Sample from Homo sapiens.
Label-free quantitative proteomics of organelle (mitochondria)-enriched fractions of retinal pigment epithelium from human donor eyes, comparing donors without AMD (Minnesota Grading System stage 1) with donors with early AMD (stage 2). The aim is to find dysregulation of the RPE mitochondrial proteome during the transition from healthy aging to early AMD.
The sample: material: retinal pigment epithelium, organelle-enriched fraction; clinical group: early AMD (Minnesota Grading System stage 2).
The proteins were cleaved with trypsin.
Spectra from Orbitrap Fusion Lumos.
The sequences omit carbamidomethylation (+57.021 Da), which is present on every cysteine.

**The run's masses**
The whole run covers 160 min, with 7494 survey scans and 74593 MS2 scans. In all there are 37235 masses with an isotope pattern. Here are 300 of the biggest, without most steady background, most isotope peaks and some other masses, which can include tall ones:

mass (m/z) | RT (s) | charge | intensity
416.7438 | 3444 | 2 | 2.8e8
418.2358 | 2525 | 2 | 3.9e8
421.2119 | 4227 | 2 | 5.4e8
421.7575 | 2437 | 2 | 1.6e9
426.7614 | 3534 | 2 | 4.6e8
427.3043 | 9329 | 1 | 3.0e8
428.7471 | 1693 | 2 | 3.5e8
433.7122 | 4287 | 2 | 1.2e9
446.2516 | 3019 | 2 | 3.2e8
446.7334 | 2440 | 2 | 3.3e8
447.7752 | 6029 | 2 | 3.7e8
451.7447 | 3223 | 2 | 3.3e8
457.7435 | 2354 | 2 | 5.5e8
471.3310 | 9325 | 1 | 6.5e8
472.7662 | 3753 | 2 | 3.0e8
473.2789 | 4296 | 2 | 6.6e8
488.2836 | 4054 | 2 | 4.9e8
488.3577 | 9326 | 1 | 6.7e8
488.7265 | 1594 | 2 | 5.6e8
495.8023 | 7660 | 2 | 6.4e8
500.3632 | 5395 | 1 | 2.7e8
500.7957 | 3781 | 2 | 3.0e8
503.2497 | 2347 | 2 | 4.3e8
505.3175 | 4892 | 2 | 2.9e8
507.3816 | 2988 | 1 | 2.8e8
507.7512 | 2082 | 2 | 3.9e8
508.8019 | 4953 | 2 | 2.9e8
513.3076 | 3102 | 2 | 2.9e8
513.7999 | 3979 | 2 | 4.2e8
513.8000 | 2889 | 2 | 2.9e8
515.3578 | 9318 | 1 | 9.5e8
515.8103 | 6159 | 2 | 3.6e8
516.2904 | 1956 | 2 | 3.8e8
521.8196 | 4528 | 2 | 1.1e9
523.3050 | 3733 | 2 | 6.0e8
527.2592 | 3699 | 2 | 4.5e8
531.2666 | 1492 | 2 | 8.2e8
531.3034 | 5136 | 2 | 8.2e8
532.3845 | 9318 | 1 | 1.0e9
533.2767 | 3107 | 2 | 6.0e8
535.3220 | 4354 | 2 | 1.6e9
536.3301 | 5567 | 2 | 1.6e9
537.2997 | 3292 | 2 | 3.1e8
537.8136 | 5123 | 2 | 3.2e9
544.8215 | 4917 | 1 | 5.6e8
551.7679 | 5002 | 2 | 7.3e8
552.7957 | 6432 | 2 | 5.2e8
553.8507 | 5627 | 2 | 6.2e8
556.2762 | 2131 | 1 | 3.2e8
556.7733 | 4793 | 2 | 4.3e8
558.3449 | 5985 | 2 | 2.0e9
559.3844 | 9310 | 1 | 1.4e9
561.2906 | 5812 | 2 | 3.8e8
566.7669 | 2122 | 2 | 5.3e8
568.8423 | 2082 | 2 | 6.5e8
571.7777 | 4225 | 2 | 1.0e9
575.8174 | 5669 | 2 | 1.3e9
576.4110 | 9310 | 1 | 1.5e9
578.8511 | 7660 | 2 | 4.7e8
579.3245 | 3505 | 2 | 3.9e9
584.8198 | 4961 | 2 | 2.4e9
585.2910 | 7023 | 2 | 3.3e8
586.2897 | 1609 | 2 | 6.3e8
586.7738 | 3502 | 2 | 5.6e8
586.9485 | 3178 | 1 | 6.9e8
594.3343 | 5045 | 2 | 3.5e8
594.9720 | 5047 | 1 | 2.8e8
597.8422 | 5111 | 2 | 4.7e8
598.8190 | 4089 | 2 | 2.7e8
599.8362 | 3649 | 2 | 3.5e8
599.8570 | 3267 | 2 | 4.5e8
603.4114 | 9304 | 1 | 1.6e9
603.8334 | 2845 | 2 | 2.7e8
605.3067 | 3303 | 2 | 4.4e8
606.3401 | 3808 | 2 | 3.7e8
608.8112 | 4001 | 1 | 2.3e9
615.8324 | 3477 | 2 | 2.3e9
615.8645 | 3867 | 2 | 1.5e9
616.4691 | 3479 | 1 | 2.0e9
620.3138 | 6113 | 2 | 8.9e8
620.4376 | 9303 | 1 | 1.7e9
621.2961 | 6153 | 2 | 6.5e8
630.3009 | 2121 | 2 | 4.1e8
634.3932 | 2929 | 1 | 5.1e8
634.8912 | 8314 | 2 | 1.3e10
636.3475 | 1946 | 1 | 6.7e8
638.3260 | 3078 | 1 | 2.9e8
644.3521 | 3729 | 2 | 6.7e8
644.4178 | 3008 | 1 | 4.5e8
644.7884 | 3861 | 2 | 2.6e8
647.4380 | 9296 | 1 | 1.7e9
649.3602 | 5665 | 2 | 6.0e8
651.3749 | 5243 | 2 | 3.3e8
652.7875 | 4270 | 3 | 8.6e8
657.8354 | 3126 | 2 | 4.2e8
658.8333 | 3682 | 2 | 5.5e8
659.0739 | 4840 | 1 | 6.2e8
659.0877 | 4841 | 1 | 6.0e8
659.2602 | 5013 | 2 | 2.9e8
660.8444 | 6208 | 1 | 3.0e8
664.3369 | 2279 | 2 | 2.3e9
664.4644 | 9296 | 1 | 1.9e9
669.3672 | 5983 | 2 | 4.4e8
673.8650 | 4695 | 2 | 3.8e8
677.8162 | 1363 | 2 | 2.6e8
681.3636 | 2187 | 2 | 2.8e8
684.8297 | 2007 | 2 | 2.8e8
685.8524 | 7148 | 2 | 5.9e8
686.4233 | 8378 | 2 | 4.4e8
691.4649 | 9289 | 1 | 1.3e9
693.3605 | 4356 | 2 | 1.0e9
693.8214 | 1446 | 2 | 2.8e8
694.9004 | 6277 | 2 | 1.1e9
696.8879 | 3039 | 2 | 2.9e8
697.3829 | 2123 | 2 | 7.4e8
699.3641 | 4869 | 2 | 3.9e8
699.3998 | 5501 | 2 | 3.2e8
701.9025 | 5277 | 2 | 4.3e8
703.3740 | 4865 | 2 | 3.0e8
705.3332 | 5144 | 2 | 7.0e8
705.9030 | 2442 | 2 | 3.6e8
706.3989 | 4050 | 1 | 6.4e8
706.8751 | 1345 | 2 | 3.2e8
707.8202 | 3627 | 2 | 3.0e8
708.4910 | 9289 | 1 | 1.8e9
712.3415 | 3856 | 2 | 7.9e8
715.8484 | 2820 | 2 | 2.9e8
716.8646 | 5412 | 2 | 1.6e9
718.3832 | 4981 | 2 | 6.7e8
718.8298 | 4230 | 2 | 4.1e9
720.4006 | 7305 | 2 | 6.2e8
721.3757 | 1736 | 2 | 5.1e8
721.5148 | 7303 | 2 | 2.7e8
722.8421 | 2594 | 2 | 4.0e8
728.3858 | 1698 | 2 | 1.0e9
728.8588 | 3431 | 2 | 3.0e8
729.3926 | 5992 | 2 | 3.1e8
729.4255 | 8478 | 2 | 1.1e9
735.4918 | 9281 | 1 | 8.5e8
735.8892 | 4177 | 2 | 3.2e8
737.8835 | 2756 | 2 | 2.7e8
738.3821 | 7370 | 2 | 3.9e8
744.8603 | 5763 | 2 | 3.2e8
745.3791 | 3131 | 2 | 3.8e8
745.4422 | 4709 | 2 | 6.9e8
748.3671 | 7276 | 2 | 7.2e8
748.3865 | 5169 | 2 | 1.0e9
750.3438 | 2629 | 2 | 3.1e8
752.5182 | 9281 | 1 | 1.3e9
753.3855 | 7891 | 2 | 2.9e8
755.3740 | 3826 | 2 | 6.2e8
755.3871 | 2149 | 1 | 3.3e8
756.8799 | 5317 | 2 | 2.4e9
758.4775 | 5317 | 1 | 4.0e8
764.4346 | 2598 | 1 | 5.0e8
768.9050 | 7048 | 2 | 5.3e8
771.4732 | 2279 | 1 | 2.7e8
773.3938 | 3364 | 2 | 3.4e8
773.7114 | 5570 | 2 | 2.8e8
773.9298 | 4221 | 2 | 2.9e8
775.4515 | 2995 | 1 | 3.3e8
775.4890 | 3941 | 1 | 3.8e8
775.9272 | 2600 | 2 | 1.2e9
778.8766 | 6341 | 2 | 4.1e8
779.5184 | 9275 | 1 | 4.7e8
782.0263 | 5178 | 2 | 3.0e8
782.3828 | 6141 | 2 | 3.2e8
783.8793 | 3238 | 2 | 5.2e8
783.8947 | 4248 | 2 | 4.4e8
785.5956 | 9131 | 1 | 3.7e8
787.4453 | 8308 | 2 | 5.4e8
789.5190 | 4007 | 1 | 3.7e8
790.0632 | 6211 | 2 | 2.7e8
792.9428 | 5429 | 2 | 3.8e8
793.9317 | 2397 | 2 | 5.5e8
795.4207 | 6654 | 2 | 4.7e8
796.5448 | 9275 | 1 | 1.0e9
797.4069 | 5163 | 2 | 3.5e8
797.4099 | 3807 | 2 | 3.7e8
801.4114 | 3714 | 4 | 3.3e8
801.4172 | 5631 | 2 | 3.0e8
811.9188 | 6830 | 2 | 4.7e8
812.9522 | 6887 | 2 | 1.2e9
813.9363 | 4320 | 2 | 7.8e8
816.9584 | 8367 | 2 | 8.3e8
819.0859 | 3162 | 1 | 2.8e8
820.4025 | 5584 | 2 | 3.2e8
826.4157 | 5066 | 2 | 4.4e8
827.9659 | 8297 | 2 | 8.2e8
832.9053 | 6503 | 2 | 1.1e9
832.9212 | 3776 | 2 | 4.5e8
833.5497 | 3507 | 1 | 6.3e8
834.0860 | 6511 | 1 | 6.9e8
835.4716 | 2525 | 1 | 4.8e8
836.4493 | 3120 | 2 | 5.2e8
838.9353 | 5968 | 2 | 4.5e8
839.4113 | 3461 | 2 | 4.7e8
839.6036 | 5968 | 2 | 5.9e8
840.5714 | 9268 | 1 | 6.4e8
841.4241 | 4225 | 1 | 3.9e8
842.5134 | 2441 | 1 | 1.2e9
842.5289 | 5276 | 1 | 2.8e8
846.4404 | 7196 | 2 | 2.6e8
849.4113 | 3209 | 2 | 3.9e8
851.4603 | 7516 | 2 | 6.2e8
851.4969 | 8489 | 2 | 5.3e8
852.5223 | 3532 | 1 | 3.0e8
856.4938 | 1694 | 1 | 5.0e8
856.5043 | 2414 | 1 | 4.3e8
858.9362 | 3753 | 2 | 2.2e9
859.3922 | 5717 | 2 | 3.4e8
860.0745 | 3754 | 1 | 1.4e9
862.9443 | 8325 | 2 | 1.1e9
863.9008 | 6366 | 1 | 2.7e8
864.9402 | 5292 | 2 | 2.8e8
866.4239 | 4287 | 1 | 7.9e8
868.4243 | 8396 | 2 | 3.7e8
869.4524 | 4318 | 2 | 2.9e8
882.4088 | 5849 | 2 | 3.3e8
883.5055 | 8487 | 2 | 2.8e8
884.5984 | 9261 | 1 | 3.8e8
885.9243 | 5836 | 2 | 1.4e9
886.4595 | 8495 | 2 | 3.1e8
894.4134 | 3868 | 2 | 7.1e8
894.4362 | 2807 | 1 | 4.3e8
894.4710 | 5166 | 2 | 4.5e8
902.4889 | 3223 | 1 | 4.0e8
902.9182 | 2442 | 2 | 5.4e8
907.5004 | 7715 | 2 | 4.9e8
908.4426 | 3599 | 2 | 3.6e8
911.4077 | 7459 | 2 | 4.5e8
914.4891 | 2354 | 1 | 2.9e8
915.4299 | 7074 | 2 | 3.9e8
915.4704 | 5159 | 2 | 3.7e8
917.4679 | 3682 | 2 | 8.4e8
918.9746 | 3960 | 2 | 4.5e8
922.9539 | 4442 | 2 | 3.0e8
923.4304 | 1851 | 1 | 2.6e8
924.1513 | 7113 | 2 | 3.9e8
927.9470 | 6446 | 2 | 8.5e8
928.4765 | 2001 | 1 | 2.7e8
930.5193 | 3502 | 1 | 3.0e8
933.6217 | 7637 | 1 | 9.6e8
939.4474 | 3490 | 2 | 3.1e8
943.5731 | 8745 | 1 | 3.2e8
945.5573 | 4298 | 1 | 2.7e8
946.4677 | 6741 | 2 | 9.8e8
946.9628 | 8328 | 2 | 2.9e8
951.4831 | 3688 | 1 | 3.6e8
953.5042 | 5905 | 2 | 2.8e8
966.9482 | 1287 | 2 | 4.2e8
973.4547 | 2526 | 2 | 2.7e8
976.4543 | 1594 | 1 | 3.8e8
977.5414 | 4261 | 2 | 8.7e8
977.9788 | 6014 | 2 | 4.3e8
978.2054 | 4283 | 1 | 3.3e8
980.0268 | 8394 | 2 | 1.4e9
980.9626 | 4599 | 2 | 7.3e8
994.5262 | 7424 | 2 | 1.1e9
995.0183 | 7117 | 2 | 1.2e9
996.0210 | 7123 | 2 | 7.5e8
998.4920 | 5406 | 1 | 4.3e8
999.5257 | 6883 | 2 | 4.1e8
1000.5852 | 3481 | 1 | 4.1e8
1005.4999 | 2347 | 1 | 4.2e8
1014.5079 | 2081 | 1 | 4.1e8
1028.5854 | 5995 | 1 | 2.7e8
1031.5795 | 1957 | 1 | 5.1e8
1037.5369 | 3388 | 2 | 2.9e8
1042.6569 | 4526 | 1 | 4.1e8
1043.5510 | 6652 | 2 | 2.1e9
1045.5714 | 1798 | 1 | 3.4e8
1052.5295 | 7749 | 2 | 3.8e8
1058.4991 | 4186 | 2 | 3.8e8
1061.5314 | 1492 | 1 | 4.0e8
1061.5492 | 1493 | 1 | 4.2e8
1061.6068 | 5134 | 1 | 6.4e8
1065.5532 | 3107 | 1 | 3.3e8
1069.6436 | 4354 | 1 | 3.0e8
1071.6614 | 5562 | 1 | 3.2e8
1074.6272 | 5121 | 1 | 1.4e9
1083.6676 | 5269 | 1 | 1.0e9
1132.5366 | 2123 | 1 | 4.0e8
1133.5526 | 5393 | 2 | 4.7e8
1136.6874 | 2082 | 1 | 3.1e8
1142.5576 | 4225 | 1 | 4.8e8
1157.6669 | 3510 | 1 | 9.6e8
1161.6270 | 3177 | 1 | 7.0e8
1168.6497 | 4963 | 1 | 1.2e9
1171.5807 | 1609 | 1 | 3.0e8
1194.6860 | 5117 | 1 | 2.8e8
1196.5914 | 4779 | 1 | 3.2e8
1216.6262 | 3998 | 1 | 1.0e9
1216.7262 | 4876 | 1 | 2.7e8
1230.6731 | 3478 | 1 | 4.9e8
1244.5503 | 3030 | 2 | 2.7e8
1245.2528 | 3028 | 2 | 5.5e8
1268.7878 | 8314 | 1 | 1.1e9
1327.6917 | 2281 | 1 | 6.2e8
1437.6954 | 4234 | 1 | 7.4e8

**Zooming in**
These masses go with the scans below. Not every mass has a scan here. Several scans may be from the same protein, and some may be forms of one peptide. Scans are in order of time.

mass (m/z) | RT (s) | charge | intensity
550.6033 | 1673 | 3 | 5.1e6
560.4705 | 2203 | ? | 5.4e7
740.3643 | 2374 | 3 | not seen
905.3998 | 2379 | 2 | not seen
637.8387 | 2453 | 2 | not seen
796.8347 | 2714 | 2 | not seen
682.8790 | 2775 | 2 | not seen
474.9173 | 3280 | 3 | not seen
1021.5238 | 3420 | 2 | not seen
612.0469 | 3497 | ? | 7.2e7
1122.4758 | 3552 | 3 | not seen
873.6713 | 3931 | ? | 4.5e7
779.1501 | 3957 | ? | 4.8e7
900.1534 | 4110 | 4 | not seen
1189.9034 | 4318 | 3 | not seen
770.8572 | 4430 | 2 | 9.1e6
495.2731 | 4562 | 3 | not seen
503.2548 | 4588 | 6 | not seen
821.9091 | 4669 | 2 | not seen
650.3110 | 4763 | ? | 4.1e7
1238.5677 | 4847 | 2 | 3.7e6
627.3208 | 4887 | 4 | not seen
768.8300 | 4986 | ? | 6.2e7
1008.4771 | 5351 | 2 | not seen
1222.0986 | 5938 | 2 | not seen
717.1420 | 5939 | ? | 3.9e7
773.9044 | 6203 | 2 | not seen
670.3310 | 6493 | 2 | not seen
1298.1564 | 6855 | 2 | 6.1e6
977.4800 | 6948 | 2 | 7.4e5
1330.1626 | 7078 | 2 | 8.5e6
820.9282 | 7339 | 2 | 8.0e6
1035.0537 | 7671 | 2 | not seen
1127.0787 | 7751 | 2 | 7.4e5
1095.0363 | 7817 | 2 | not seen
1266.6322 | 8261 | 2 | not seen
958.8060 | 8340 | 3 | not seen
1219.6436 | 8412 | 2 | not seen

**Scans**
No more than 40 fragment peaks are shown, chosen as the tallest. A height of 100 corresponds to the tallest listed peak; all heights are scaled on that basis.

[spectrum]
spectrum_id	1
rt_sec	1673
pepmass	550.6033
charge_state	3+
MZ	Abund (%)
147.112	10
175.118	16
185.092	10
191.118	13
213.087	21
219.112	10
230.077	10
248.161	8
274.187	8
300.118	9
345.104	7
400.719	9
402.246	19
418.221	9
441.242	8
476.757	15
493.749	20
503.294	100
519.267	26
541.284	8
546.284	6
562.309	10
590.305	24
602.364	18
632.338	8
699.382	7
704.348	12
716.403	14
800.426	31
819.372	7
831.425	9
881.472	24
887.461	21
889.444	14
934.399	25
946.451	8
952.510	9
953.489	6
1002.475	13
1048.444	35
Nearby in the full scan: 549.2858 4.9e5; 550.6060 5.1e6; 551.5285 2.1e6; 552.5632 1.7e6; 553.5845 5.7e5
Fragment matches: {"y1+": 175.118, "y2+": 274.187, "y3+": 402.246, "y4+": 503.294, "y5+": 602.364, "y6+": 716.403, "y7+": 831.425, "y8+": 946.451, "b3+": 418.221, "b4+": 519.267, "b5+": 590.305, "b6+": 704.348, "b7+": 819.372, "b8+": 934.399, "b9+": 1048.444, "y6-NH3+": 699.382, "a5+": 562.309, "ND internal": 230.077, "NDD internal": 345.104}
Interpretation: RFNTANDDNVTQVR - firm, 99%

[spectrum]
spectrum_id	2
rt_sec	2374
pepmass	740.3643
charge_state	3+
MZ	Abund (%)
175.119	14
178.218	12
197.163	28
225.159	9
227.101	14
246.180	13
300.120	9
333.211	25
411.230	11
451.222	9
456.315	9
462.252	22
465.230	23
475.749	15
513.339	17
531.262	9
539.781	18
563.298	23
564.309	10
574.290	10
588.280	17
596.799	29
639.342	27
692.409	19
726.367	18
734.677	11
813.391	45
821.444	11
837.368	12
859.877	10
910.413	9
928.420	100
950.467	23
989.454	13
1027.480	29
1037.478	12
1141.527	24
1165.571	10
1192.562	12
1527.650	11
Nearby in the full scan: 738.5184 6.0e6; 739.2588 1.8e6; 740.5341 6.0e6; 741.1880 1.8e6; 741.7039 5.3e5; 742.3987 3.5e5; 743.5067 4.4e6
Fragment matches: {"y2+": 246.180, "y3+": 333.211, "y4+": 462.252, "y5+": 563.298, "y6+": 726.367, "y7+": 813.391, "y8+": 928.420, "y9+": 1027.480, "y10+": 1141.527, "y13+": 1527.650, "y17++": 989.454, "b6+": 692.409, "b7+": 821.444, "b7++": 411.230, "b8++": 475.749, "b9++": 539.781, "b10++": 596.799, "y8-H2O+": 910.413, "y15-NH3++": 859.877, "y18-NH3++": 1037.478, "b2-NH3+": 225.159, "b9-NH3++": 531.262, "b10-NH3++": 588.280, "parent-NH3+++": 734.677}
Interpretation: KLLEAHEEQNVDSYTESVK - firm, 99%

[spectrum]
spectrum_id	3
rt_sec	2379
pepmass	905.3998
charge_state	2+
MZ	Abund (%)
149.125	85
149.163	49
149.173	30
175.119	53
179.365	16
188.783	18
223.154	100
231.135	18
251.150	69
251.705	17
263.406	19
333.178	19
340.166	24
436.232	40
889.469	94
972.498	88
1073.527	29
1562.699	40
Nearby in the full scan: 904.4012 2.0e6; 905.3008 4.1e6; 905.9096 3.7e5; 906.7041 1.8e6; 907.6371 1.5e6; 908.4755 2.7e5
Fragment matches: nothing assigned
Interpretation: not identified

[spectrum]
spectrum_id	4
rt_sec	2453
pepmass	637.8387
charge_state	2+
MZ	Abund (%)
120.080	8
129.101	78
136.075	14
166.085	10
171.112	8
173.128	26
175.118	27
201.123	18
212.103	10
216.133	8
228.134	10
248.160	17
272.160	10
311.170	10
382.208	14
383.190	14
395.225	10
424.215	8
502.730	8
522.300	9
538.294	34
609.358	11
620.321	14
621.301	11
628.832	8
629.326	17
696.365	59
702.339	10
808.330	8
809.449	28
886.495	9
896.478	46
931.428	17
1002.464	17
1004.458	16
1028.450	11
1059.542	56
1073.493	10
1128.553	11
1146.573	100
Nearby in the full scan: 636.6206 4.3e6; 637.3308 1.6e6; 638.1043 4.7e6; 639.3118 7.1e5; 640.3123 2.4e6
Fragment matches: {"y1+": 175.118, "y6+": 696.365, "y7+": 809.449, "y8+": 896.478, "y9+": 1059.542, "y10+": 1146.573, "b2+": 216.133, "y5-H2O++": 311.170, "y10-H2O+": 1128.553, "parent-H2O++": 628.832, "parent-NH3++": 629.326, "LG internal": 171.112, "imm. Y": 136.075}
Interpretation: KSYSLGSIYTR - firm, 99%
Probably co-isolated: SLAASSSFYGQR (2+), giving b2+ 201.123, b3+ 272.160, y8+ 931.428, y9+ 1002.464, y10+ 1073.493

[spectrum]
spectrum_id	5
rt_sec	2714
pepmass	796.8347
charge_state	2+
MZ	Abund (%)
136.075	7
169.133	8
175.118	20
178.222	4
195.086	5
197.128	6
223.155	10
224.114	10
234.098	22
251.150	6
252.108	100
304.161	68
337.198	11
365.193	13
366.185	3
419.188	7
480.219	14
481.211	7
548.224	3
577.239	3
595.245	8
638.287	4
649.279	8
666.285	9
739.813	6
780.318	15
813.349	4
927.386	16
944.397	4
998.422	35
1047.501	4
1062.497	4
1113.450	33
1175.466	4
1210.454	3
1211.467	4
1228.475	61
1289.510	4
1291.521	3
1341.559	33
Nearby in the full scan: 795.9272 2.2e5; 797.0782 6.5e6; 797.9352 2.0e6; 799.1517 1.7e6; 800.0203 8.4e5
Fragment matches: {"y1+": 175.118, "y2+": 304.161, "y3+": 419.188, "y4+": 548.224, "y5+": 649.279, "y6+": 780.318, "y7+": 927.386, "y8+": 998.422, "y9+": 1113.450, "y10+": 1228.475, "y11+": 1341.559, "y12++": 739.813, "b3+": 252.108, "b4+": 365.193, "b5+": 480.219, "b6+": 595.245, "b7+": 666.285, "b8+": 813.349, "b9+": 944.397, "b12+": 1289.510, "b3-H2O+": 234.098, "b6-H2O+": 577.239, "a3+": 224.114, "a4+": 337.198, "a7+": 638.287, "GH internal": 195.086, "HI-CO internal": 223.155, "HI internal": 251.150}
Interpretation: GGHIN(deam)DAFMTEDER - firm, 99%

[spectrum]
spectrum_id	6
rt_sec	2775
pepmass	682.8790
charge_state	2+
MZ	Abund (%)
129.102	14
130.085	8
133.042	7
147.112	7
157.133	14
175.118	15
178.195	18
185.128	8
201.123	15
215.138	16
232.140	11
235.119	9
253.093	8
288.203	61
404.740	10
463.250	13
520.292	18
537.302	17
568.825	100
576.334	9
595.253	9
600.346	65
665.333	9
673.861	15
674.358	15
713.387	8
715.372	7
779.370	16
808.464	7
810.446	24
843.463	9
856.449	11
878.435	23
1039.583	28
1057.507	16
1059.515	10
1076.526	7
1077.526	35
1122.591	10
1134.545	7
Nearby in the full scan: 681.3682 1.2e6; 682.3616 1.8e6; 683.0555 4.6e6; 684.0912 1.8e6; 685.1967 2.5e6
Fragment matches: {"y1+": 175.118, "y6+": 600.346, "y7+": 715.372, "y8+": 843.463, "y10+": 1039.583, "y10++": 520.292, "y11++": 568.825, "y9-NH3++": 463.250, "a2+": 201.123, "parent-NH3++": 674.358, "AL-CO internal": 157.133, "AL internal": 185.128, "PPVKD internal": 537.302}
Interpretation: DLPPVKDPGALSR - firm, 99%

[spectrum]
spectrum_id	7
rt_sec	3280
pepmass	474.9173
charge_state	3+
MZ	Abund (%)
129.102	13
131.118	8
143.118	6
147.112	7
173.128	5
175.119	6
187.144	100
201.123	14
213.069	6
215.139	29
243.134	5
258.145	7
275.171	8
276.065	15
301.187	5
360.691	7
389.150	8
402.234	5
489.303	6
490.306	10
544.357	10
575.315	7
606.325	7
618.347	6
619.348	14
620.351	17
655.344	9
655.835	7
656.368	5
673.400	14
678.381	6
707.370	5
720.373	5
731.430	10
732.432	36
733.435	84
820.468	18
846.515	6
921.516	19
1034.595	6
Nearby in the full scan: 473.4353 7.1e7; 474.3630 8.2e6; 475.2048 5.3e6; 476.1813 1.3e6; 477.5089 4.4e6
Fragment matches: {"y1+": 147.112, "y4+": 544.357, "y5+": 673.400, "y6+": 820.468, "y7+": 921.516, "y8+": 1034.595, "y9++": 575.315, "b3+": 389.150, "y1-H2O+": 129.102, "y5-NH3+": 656.368}
Interpretation: LCDLTFEQIRK - firm, 99%

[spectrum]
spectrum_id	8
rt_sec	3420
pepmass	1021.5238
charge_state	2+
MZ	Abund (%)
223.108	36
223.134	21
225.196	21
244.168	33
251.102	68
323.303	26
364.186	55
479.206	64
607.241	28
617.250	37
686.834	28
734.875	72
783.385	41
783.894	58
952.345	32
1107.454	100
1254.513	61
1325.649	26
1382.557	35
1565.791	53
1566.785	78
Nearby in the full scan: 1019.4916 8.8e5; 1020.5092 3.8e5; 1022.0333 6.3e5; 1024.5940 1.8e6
Fragment matches: {"y2+": 244.168, "y14+": 1565.791, "y14++": 783.385, "b2+": 251.102, "b3+": 364.186, "b13++": 734.875, "a2+": 223.108, "y14+ isotope": 1566.785}
Interpretation: SYLLPPPQTDDKINSEPK - good, 90%

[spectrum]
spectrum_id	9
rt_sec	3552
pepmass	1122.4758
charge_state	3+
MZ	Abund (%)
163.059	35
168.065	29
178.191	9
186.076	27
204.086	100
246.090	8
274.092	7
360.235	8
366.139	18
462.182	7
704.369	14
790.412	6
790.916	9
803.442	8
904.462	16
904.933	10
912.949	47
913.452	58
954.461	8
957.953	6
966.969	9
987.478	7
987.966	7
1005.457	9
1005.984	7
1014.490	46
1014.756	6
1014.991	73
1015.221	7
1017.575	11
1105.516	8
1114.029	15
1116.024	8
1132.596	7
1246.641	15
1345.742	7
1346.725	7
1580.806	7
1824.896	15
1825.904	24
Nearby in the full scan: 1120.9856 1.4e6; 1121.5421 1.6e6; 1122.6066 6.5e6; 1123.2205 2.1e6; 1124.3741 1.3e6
Fragment matches: {"y3+": 360.235, "y6+": 704.369, "y7+": 803.442, "y9+": 1017.575, "y10+": 1132.596, "y11+": 1246.641, "y14++": 790.412, "b2+": 246.090, "b4-H2O+": 462.182, "oxonium HexNAc-2H2O": 168.065, "oxonium HexNAc-H2O": 186.076, "oxonium HexNAc": 204.086, "oxonium HexHexNAc": 366.139, "Y0++": 912.949, "Y1++": 1014.490, "Y2++": 1116.024, "Y0+": 1824.896, "y14++ isotope": 790.916, "Y0++ isotope": 913.452, "Y1++ isotope": 1014.991, "Y0+ isotope": 1825.904}
Interpretation: N(HexNAc2Hex7)MSFVNDLTVTQDGRK - good, 90%

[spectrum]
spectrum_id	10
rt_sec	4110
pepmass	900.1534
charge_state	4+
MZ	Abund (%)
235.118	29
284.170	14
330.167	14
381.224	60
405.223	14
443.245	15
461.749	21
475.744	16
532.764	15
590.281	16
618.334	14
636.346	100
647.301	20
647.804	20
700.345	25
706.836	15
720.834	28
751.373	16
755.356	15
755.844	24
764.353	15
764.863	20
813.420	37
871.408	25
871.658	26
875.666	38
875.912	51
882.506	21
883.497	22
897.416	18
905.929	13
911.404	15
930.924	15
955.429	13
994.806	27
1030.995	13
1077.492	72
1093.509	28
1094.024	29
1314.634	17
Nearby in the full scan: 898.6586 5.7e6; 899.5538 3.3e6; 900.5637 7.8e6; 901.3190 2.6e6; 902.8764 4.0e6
Fragment matches: {"y2+": 284.170, "y3+": 381.224, "y6+": 636.346, "y7+": 751.373, "y10+": 1077.492, "b3+": 405.223, "b7+": 911.404, "y6-H2O+": 618.334, "b6-H3PO4+": 700.345, "b7-H3PO4+": 813.420, "b8-H3PO4++": 475.744, "b9-H3PO4++": 532.764, "b10-H3PO4++": 590.281, "b11-H3PO4++": 647.301, "b12-H3PO4++": 720.834, "b13-H3PO4++": 764.353, "parent-H3PO4++++": 875.666, "HP internal": 235.118, "b11-H3PO4++ isotope": 647.804, "parent-H3PO4++++ isotope": 875.912}
Interpretation: FRTPS(ph)ELHNDNFSLSTIAEGSHPNDDPSAPHK - good, 85%; FRT(ph)PSELHNDNFSLSTIAEGSHPNDDPSAPHK - speculative, 5%
Localization is not certain.

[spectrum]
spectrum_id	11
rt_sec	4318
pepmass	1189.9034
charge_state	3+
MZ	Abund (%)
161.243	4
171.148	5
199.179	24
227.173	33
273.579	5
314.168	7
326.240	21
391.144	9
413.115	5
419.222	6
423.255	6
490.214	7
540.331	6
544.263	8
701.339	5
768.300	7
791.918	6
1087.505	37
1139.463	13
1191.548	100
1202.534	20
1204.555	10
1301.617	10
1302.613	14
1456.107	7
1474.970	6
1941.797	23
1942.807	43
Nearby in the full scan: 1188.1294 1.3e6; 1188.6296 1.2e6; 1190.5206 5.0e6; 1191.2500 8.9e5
Fragment matches: nothing assigned
Interpretation: no confident match

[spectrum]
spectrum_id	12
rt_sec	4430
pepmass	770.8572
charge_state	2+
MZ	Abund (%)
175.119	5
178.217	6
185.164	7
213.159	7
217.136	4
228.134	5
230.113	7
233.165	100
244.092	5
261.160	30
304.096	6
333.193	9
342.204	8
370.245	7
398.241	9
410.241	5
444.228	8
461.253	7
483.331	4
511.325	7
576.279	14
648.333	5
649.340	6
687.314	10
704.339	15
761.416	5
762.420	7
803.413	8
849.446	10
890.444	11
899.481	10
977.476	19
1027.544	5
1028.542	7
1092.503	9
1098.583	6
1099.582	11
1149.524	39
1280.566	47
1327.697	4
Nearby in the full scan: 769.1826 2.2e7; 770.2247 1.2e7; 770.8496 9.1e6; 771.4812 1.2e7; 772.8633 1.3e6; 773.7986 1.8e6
Fragment matches: {"y2+": 333.193, "y3+": 461.253, "y4+": 576.279, "y5+": 704.339, "y6+": 803.413, "y7+": 890.444, "y8+": 977.476, "y9+": 1092.503, "y10+": 1149.524, "y11+": 1280.566, "b2+": 261.160, "y3-NH3+": 444.228, "y5-NH3+": 687.314, "a2+": 233.165, "VQ internal": 228.134, "QD internal": 244.092, "MGD internal": 304.096}
Interpretation: FIMGDSSVQDQWK - firm, 99%

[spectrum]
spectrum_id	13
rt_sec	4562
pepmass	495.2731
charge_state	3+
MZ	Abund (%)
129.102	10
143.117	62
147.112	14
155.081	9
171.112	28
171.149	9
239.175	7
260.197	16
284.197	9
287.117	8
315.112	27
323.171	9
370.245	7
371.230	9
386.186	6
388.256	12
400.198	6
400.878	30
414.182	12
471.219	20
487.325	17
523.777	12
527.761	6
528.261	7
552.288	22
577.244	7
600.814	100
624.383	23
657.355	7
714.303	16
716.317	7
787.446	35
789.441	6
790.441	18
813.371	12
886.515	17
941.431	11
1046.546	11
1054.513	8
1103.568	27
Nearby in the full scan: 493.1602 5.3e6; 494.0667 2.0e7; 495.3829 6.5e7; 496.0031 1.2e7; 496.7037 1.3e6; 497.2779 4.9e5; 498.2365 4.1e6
Fragment matches: {"y1+": 147.112, "y2+": 260.197, "y3+": 388.256, "y4+": 487.325, "y5+": 624.383, "y6+": 787.446, "y7+": 886.515, "y8+": 1046.546, "y8++": 523.777, "y9+": 1103.568, "y9++": 552.288, "y10++": 600.814, "y10+++": 400.878, "y11++": 657.355, "b2+": 171.112, "b3+": 284.197, "y1-H2O+": 129.102, "y3-H2O+": 370.245, "y3-NH3+": 371.230, "a2+": 143.117, "PG internal": 155.081, "PGC internal": 315.112, "VYH internal": 400.198, "PGCV internal": 414.182, "PGCVY internal": 577.244, "PGCVYH internal": 714.303}
Interpretation: GLLPGCVYHVQLK - firm, 99%

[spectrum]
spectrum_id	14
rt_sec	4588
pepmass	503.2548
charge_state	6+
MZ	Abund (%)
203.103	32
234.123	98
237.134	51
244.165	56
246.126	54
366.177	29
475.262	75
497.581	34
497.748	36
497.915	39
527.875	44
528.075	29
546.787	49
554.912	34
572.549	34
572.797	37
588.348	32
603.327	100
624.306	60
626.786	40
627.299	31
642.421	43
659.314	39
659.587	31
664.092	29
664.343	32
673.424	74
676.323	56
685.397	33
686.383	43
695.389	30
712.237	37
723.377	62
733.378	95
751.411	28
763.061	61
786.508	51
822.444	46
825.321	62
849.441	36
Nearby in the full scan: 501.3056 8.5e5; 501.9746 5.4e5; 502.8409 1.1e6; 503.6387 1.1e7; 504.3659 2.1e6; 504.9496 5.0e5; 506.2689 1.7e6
Fragment matches: {"y2+": 244.165, "y6+": 686.383, "y7+": 849.441, "y9++": 546.787, "y10++": 603.327, "y12++": 695.389, "y20+++": 763.061, "a2+": 234.123, "EVH internal": 366.177}
Interpretation: NFTEVHPDYGSHIQALLDKYNAEKPK - good, 90%

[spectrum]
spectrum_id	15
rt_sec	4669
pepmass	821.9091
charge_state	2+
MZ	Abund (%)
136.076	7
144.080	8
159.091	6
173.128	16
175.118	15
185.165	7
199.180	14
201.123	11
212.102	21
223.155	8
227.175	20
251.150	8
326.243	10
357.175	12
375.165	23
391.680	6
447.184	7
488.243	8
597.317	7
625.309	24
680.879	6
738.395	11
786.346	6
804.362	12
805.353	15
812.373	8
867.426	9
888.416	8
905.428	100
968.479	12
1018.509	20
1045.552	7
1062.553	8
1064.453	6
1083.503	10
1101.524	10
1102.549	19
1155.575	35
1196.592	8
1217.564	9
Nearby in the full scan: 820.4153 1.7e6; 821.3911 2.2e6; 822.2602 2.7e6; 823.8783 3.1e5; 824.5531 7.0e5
Fragment matches: {"y1+": 175.118, "y7+": 905.428, "y8+": 1018.509, "y9+": 1155.575, "b2+": 212.102, "b3+": 375.165, "b4+": 488.243, "b5+": 625.309, "b6+": 738.395, "LH-CO internal": 223.155, "LH internal": 251.150, "imm. Y": 136.076}
Interpretation: PNYLHIPVNCPYR - firm, 99%

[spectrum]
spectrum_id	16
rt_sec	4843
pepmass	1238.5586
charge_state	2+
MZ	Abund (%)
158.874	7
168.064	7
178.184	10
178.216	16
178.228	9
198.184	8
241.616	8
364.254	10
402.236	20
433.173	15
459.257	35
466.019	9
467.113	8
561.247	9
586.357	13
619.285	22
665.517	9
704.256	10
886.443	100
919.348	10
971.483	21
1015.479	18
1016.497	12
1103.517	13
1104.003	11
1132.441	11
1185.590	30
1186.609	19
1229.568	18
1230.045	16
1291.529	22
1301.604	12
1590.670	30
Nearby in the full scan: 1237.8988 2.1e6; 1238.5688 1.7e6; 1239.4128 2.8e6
Fragment matches: {"y4+": 402.236, "y5+": 459.257, "y6+": 619.285, "y9+": 886.443, "y10+": 1015.479, "y12+": 1185.590, "b8+": 919.348, "b12+": 1291.529, "b15+": 1590.670, "parent-H2O++": 1229.568, "parent-NH3++": 1230.045, "PGYD internal": 433.173}
Interpretation: CKPGYDSQ(-nh3)GSLDGLEPGLCGPGTK - speculative, 35%

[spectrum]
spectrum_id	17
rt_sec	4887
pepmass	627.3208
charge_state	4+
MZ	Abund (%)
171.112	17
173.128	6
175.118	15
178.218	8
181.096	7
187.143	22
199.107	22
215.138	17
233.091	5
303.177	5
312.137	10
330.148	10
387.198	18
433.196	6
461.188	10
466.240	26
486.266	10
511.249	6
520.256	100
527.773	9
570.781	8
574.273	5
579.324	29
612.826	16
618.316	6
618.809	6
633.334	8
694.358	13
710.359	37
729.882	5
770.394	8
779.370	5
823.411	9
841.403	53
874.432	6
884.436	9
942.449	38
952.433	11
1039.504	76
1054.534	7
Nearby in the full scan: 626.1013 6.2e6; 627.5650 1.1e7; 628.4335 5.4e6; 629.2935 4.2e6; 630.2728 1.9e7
Fragment matches: nothing assigned
Interpretation: unidentified

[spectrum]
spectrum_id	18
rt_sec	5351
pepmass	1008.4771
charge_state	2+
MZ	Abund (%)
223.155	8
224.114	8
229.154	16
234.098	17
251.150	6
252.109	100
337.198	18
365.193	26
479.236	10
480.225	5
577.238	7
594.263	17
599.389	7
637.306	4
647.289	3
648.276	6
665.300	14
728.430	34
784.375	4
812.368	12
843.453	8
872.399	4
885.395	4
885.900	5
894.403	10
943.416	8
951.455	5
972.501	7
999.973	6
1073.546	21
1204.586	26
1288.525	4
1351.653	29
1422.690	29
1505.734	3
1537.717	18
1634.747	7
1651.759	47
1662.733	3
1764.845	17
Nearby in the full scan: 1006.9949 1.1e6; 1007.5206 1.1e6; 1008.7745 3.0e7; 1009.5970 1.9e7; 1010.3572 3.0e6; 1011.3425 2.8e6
Relative to scan 5, this peptide measures about 423.28 Da heavier. Recurring here: that scan's b3+ and b4+. Moved by the same mass, divided by the ion's charge: that scan's y10+ to 1651.759 (y14+ here), y11+ to 1764.845 (y15+ here), y12++ to 951.455 (y16++ here).
Fragment matches: {"y2+": 229.154, "y5+": 599.389, "y6+": 728.430, "y7+": 843.453, "y8+": 972.501, "y9+": 1073.546, "y10+": 1204.586, "y11+": 1351.653, "y12+": 1422.690, "y13+": 1537.717, "y14+": 1651.759, "y15+": 1764.845, "y16++": 951.455, "b3+": 252.109, "b4+": 365.193, "b5+": 479.236, "b6+": 594.263, "b7+": 665.300, "b8+": 812.368, "b9+": 943.416, "b12+": 1288.525, "b16++": 894.403, "y14-NH3+": 1634.747, "b3-H2O+": 234.098, "b6-NH3+": 577.238, "b7-H2O+": 647.289, "b7-NH3+": 648.276, "b16-H2O++": 885.395, "a3+": 224.114, "a4+": 337.198, "a7+": 637.306, "a8+": 784.375, "HI-CO internal": 223.155, "HI internal": 251.150, "b16-H2O++ isotope": 885.900}
Interpretation: GGHINDAFMTEDERLTPL - firm, 99%

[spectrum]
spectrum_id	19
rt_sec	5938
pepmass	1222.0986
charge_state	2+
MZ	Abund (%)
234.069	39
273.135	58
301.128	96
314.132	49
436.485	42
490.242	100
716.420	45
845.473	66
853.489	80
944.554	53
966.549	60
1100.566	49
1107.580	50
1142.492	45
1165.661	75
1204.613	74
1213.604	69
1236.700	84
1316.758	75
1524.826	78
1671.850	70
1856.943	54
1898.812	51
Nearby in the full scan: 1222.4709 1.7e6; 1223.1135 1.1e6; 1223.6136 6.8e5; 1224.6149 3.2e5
Fragment matches: {"y6+": 716.420, "y7+": 853.489, "y10+": 1165.661, "y11+": 1236.700, "y14+": 1671.850, "y16+": 1856.943, "b2+": 301.128, "a2+": 273.135}
Interpretation: NWSAAGNAFCQAAQLHLQLQSK - good, 90%

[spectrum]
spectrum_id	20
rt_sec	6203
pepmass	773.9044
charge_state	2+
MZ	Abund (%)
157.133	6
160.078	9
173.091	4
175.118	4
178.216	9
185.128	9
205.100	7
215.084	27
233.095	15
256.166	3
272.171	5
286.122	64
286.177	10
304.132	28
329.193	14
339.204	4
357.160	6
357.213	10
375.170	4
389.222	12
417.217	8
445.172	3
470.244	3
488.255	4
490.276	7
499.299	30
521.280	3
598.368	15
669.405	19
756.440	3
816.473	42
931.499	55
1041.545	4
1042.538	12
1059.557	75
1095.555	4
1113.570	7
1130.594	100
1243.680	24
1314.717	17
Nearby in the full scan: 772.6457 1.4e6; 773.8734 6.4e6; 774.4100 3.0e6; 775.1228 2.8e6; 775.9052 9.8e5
Fragment matches: {"y1+": 175.118, "y2+": 272.171, "y3+": 329.193, "y5+": 499.299, "y6+": 598.368, "y7+": 669.405, "y8+": 816.473, "y9+": 931.499, "y10+": 1059.557, "y11+": 1130.594, "y12+": 1243.680, "y13+": 1314.717, "b2+": 233.095, "b3+": 304.132, "b4+": 417.217, "b5+": 488.255, "y10-H2O+": 1041.545, "y10-NH3+": 1042.538, "y10-H2O++": 521.280, "y11-NH3+": 1113.570, "b2-H2O+": 215.084, "b3-H2O+": 286.122, "b5-H2O+": 470.244, "a2+": 205.100, "a4+": 389.222, "AL-CO internal": 157.133, "TA internal": 173.091, "AL internal": 185.128, "ALA internal": 256.166, "TAL internal": 286.177, "TALA internal": 357.213}
Interpretation: MTALAQDFAVGLGPR - firm, 99%

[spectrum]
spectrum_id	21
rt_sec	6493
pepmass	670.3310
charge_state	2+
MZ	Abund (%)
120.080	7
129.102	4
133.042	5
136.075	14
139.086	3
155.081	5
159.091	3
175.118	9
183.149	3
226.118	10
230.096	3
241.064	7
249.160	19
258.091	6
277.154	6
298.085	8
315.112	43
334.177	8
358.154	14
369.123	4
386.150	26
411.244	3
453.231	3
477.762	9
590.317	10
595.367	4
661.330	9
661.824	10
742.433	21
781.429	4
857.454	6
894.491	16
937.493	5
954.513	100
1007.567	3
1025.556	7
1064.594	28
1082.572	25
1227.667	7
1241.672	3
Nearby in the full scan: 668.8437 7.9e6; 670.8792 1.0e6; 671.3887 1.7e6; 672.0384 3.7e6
Fragment matches: {"y1+": 175.118, "y3+": 411.244, "y5+": 595.367, "y6+": 742.433, "y7+": 857.454, "y8+": 954.513, "y8++": 477.762, "y9+": 1025.556, "y10+": 1082.572, "y11++": 590.317, "b2+": 258.091, "b3+": 315.112, "b4+": 386.150, "y8-NH3+": 937.493, "a1+": 133.042, "a2+": 230.096, "a4+": 358.154, "parent-H2O++": 661.330, "parent-NH3++": 661.824, "PG internal": 155.081, "PGA internal": 226.118, "imm. F": 120.080}
Interpretation: CPGAPDFLAHVR - firm, 99%

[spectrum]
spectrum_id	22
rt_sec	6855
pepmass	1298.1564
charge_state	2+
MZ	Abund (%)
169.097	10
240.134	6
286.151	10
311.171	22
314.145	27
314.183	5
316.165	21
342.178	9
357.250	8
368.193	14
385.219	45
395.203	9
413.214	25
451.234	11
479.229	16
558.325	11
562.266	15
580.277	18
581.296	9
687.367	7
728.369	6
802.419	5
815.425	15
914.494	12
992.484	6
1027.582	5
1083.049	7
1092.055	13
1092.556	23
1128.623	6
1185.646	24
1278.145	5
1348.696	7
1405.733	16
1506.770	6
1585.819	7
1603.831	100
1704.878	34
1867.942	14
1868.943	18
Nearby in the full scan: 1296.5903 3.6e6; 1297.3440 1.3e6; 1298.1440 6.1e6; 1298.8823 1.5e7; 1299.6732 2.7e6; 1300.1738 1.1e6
Fragment matches: {"y3+": 357.250, "y6+": 558.325, "y7+": 687.367, "y8+": 815.425, "y9+": 914.494, "y10+": 1027.582, "y11+": 1128.623, "y12+": 1185.646, "y14+": 1405.733, "y15+": 1506.770, "y16+": 1603.831, "y16++": 802.419, "y17+": 1704.878, "y18+": 1867.942, "y21++": 1092.055, "b5+": 314.145, "b6+": 413.214, "b9+": 728.369, "b11+": 992.484, "y16-H2O+": 1585.819, "y21-H2O++": 1083.049, "b6-H2O+": 395.203, "a5+": 286.151, "a6+": 385.219, "PA internal": 169.097, "PAF internal": 316.165, "PAFY internal": 479.229, "PAFYT internal": 580.277, "y21++ isotope": 1092.556, "y18+ isotope": 1868.943}
Interpretation: AGGAGVPAFYTPTGYGTLVQEGGSPIK - firm, 99%

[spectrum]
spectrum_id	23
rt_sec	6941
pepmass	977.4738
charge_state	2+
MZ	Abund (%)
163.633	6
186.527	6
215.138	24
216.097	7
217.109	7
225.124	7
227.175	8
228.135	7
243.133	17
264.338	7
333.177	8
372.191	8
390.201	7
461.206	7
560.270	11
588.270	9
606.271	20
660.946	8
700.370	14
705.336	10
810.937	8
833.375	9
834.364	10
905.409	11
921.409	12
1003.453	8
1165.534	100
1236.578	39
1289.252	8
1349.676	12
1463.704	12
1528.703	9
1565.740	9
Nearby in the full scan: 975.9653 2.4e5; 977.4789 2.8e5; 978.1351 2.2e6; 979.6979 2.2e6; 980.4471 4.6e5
Fragment matches: {"y3+": 333.177, "y6+": 606.271, "y7+": 705.336, "y9+": 921.409, "y9++": 461.206, "y11+": 1165.534, "y12+": 1236.578, "y13+": 1349.676, "y14+": 1463.704, "b2+": 243.133, "b3+": 390.201, "b2-H2O+": 225.124, "b3-H2O+": 372.191, "b5-NH3+": 588.270, "b6-H2O+": 700.370, "a2+": 215.138, "TN internal": 216.097, "NL internal": 228.135, "PFSEV internal": 560.270}
Interpretation: EIFTNLAPFSEVSADGEK - firm, 99%

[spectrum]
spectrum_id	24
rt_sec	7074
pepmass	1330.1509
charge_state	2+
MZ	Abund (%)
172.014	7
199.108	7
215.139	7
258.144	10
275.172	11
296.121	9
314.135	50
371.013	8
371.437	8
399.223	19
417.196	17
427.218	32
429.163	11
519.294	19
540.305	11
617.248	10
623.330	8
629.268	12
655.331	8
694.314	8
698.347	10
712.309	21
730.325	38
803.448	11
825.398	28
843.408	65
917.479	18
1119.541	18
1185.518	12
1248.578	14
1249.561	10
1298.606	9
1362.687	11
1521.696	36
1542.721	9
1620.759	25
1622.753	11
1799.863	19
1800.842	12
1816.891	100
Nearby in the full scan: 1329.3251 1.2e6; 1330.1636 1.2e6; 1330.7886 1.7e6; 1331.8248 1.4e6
Fragment matches: {"y2+": 275.172, "y4+": 519.294, "y7+": 803.448, "y8+": 917.479, "y10+": 1119.541, "y11+": 1248.578, "y13+": 1521.696, "y14+": 1620.759, "y16+": 1816.891, "b2+": 215.139, "b4+": 417.196, "b7+": 730.325, "b8+": 843.408, "b12+": 1298.606, "y2-NH3+": 258.144, "y16-NH3+": 1799.863, "b7-H2O+": 712.309, "b8-H2O+": 825.398, "PT internal": 199.108, "DPT-H2O internal": 296.121, "DPT internal": 314.135, "PTDI internal": 427.218, "DPTD internal": 429.163, "PVVCLE internal": 698.347}
Interpretation: LTSDPTDIPVVCLESDNGNIMIQK - firm, 99%

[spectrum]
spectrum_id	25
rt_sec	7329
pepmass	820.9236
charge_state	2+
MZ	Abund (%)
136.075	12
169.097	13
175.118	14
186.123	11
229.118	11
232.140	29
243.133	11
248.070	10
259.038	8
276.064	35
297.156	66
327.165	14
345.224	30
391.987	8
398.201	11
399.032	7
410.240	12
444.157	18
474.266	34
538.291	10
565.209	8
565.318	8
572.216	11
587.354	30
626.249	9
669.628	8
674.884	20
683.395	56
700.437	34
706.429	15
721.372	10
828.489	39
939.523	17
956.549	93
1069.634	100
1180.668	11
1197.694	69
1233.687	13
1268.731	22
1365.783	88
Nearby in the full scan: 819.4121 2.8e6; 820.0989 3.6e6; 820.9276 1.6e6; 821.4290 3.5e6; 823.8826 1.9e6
Fragment matches: {"y1+": 175.118, "y2+": 232.140, "y3+": 345.224, "y4+": 474.266, "y5+": 587.354, "y6+": 700.437, "y7+": 828.489, "y8+": 956.549, "y9+": 1069.634, "y10+": 1197.694, "y11+": 1268.731, "y12+": 1365.783, "y12++": 683.395, "b2+": 276.064, "b4+": 444.157, "b5+": 572.216, "y8-NH3+": 939.523, "y10-NH3+": 1180.668, "y12-NH3++": 674.884, "a2+": 248.070, "PA internal": 169.097, "LE internal": 243.133, "PAQ internal": 297.156, "PAQL internal": 410.240}
Interpretation: DCPAQLQQLLELGR - firm, 99%

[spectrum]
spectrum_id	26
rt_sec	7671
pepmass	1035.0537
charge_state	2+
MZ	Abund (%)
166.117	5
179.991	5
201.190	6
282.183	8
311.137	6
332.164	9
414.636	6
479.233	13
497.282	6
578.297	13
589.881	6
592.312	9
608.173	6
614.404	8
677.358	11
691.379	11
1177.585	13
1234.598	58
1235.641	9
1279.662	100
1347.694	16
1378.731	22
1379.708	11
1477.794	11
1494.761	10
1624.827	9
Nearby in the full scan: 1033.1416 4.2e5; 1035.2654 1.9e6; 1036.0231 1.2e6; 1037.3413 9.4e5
Fragment matches: {"y11+": 1279.662, "y12+": 1378.731, "y13+": 1477.794, "b3+": 282.183, "b5+": 592.312, "b6+": 691.379, "YF internal": 311.137, "PAYFV internal": 578.297}
Interpretation: LPAYFVVPTPLPEENVQR - tentative, 60%

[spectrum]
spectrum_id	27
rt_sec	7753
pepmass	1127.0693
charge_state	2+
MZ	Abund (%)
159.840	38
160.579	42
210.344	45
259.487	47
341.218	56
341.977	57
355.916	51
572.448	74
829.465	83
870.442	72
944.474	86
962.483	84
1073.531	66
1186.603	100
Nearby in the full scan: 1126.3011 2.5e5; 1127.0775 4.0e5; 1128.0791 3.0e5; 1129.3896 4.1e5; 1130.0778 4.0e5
Fragment matches: {"y8+": 829.465, "y9+": 944.474, "y10+": 1073.531, "y11+": 1186.603, "y16++": 870.442, "y18++": 962.483}
Interpretation: SEIPSPQSQLLEDAEANLVGR - good, 90%

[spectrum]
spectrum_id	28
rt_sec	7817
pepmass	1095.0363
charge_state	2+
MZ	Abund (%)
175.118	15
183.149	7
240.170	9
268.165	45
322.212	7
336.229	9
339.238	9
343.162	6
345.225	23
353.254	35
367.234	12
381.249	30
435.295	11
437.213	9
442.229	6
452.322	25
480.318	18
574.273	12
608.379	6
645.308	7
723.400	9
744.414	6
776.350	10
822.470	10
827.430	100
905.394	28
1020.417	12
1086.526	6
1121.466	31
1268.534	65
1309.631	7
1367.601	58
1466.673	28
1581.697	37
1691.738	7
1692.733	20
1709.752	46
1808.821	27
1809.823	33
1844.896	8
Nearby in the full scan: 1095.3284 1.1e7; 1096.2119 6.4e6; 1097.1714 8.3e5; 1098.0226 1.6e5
Fragment matches: {"y1+": 175.118, "y3+": 437.213, "y4+": 574.273, "y5+": 645.308, "y6+": 776.350, "y7+": 905.394, "y8+": 1020.417, "y9+": 1121.466, "y10+": 1268.534, "y11+": 1367.601, "y12+": 1466.673, "y13+": 1581.697, "y14+": 1709.752, "y15+": 1808.821, "b3+": 268.165, "b4+": 381.249, "b5+": 480.318, "b6+": 608.379, "b7+": 723.400, "b8+": 822.470, "y14-H2O+": 1691.738, "y14-NH3+": 1692.733, "a3+": 240.170, "a4+": 353.254, "a5+": 452.322, "parent-NH3++": 1086.526, "VQD internal": 343.162, "VQDV internal": 442.229, "y15+ isotope": 1809.823}
Interpretation: GPLLVQDVVFTDEMAHFDR - firm, 99%

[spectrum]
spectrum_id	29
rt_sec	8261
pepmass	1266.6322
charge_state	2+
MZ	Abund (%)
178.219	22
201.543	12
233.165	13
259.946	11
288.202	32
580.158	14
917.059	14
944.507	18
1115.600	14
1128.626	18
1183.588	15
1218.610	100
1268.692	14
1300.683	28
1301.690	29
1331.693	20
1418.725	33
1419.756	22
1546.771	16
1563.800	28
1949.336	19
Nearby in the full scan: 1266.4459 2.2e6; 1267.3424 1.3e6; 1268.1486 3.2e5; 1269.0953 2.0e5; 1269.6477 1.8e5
Fragment matches: {"y2+": 288.202, "y11+": 1218.610, "y12+": 1331.693, "y13+": 1418.725, "y14+": 1546.771}
Interpretation: QLDVSSNELQSLPSELCGLSSLR - tentative, 60%

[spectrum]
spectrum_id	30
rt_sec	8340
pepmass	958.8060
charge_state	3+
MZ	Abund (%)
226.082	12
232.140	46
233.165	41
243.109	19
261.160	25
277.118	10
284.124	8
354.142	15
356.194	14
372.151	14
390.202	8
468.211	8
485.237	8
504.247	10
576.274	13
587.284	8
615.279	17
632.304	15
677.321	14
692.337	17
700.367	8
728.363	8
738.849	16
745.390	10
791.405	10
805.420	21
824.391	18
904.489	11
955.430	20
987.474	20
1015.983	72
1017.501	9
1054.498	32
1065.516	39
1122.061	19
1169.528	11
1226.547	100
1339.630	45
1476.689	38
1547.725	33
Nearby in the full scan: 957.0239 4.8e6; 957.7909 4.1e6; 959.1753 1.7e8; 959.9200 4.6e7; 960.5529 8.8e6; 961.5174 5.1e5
Fragment matches: {"y2+": 232.140, "y6+": 576.274, "y7+": 677.321, "y8+": 824.391, "y9+": 955.430, "y10+": 1054.498, "y11+": 1169.528, "y12+": 1226.547, "y13+": 1339.630, "y14+": 1476.689, "y14++": 738.849, "y15+": 1547.725, "y19++": 987.474, "y20++": 1015.983, "y21++": 1065.516, "y22++": 1122.061, "b2+": 261.160, "b3+": 390.202, "b4+": 504.247, "b5+": 632.304, "b6+": 745.390, "b5-NH3+": 615.279, "b6-NH3+": 728.363, "b19-NH3++": 1017.501, "a2+": 233.165, "NQ internal": 243.109, "FE internal": 277.118, "GPE internal": 284.124, "ENQ-H2O internal": 354.142, "NQL internal": 356.194, "ENQ internal": 372.151, "ENQL internal": 485.237}
Interpretation: LFENQLVGPESIAHIGDVMFTGTADGR - firm, 99%

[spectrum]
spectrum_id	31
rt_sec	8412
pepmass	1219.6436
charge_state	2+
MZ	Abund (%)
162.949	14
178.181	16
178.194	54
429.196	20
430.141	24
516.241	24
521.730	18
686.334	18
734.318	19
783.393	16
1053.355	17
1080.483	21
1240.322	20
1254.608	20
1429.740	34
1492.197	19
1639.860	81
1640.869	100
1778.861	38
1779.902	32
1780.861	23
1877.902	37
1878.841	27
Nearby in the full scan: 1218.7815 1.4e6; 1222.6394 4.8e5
Fragment matches: {"y4+": 516.241, "y7+": 783.393, "y13+": 1429.740, "y15+": 1639.860, "b4+": 429.196, "b7+": 686.334, "y15+ isotope": 1640.869}
Interpretation: EEAVLGSIPLPSYVISPVAPEDR - good, 90%

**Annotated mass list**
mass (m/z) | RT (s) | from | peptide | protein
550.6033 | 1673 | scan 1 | RFNTANDDNVTQVR | CAT
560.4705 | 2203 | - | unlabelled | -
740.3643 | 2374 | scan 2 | KLLEAHEEQNVDSYTESVK | NAPA
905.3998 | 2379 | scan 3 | unlabelled | -
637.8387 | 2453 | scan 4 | KSYSLGSIYTR | TREX1
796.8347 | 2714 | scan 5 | GGHIN(deam)DAFMTEDER | CLTRN
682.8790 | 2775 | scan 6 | DLPPVKDPGALSR | TREX1
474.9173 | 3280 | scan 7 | LCDLTFEQIRK | GDE1
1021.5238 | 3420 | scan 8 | SYLLPPPQTDDKINSEPK | MTMR10
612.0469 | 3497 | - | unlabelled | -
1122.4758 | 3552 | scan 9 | N(HexNAc2Hex7)MSFVNDLTVTQDGRK | APMAP
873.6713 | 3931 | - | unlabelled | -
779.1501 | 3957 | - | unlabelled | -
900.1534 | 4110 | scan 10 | FRTPS(ph)ELHNDNFSLSTIAEGSHPNDDPSAPHK (site uncertain) | CSPG5 (or a close relative)
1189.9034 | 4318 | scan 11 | unlabelled | -
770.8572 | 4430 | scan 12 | FIMGDSSVQDQWK | PTPN1
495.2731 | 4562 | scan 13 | GLLPGCVYHVQLK | NOMO2 (or a close relative)
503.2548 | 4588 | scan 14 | NFTEVHPDYGSHIQALLDKYNAEKPK | CAT
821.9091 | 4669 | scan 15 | PNYLHIPVNCPYR | CAT
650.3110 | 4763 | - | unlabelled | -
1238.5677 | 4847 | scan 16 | CKPGYDSQ(-nh3)GSLDGLEPGLCGPGTK (only a guess) | IMPG1, if the peptide is right
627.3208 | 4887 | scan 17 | unlabelled | -
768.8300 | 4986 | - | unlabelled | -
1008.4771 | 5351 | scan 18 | GGHINDAFMTEDERLTPL | CLTRN
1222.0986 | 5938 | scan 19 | NWSAAGNAFCQAAQLHLQLQSK | NAPA
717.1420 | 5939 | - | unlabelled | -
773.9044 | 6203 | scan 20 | MTALAQDFAVGLGPR | CPT1A
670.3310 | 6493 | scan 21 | CPGAPDFLAHVR | COMT
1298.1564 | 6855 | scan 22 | AGGAGVPAFYTPTGYGTLVQEGGSPIK | OXCT1
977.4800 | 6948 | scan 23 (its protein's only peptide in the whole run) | EIFTNLAPFSEVSADGEK | DENND10 (or a close relative) (rests on one peptide)
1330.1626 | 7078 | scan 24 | LTSDPTDIPVVCLESDNGNIMIQK | LAMTOR5
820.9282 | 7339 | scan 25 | DCPAQLQQLLELGR | HFE
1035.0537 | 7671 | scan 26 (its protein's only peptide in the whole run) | LPAYFVVPTPLPEENVQR (uncertain) | MTMR12, if the peptide is right (rests on one peptide)
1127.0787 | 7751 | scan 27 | SEIPSPQSQLLEDAEANLVGR | PPP1R9A
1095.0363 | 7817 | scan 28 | GPLLVQDVVFTDEMAHFDR | CAT
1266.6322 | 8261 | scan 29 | QLDVSSNELQSLPSELCGLSSLR (uncertain) | LRCH4, if the peptide is right
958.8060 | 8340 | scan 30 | LFENQLVGPESIAHIGDVMFTGTADGR | APMAP
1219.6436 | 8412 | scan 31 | EEAVLGSIPLPSYVISPVAPEDR | PLEKHA7

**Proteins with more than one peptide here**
- Scans 1, 14, 15 and 28: 4 peptides of Catalase (CAT, P04040). These scans cover residues 48-66, 368-380, 431-444 and 481-506 of its 527 residues.
- Scans 2 and 19: 2 peptides of Alpha-soluble NSF attachment protein (NAPA, P54920). These scans cover residues 57-78 and 246-264 of its 295 residues.
- Scans 4 and 6: 2 peptides of Three-prime repair exonuclease 1 (TREX1, Q9NSU2). These scans cover residues 175-185 and 272-284 of its 314 residues.
- Scans 5 and 18: 2 peptides of Collectrin (CLTRN, Q9HBJ8). These scans cover residues 205-222 of its 222 residues.
- Scans 9 and 30: 2 peptides of Adipocyte plasma membrane-associated protein (APMAP, Q9HDC9). These scans cover residues 94-120 and 196-211 of its 416 residues.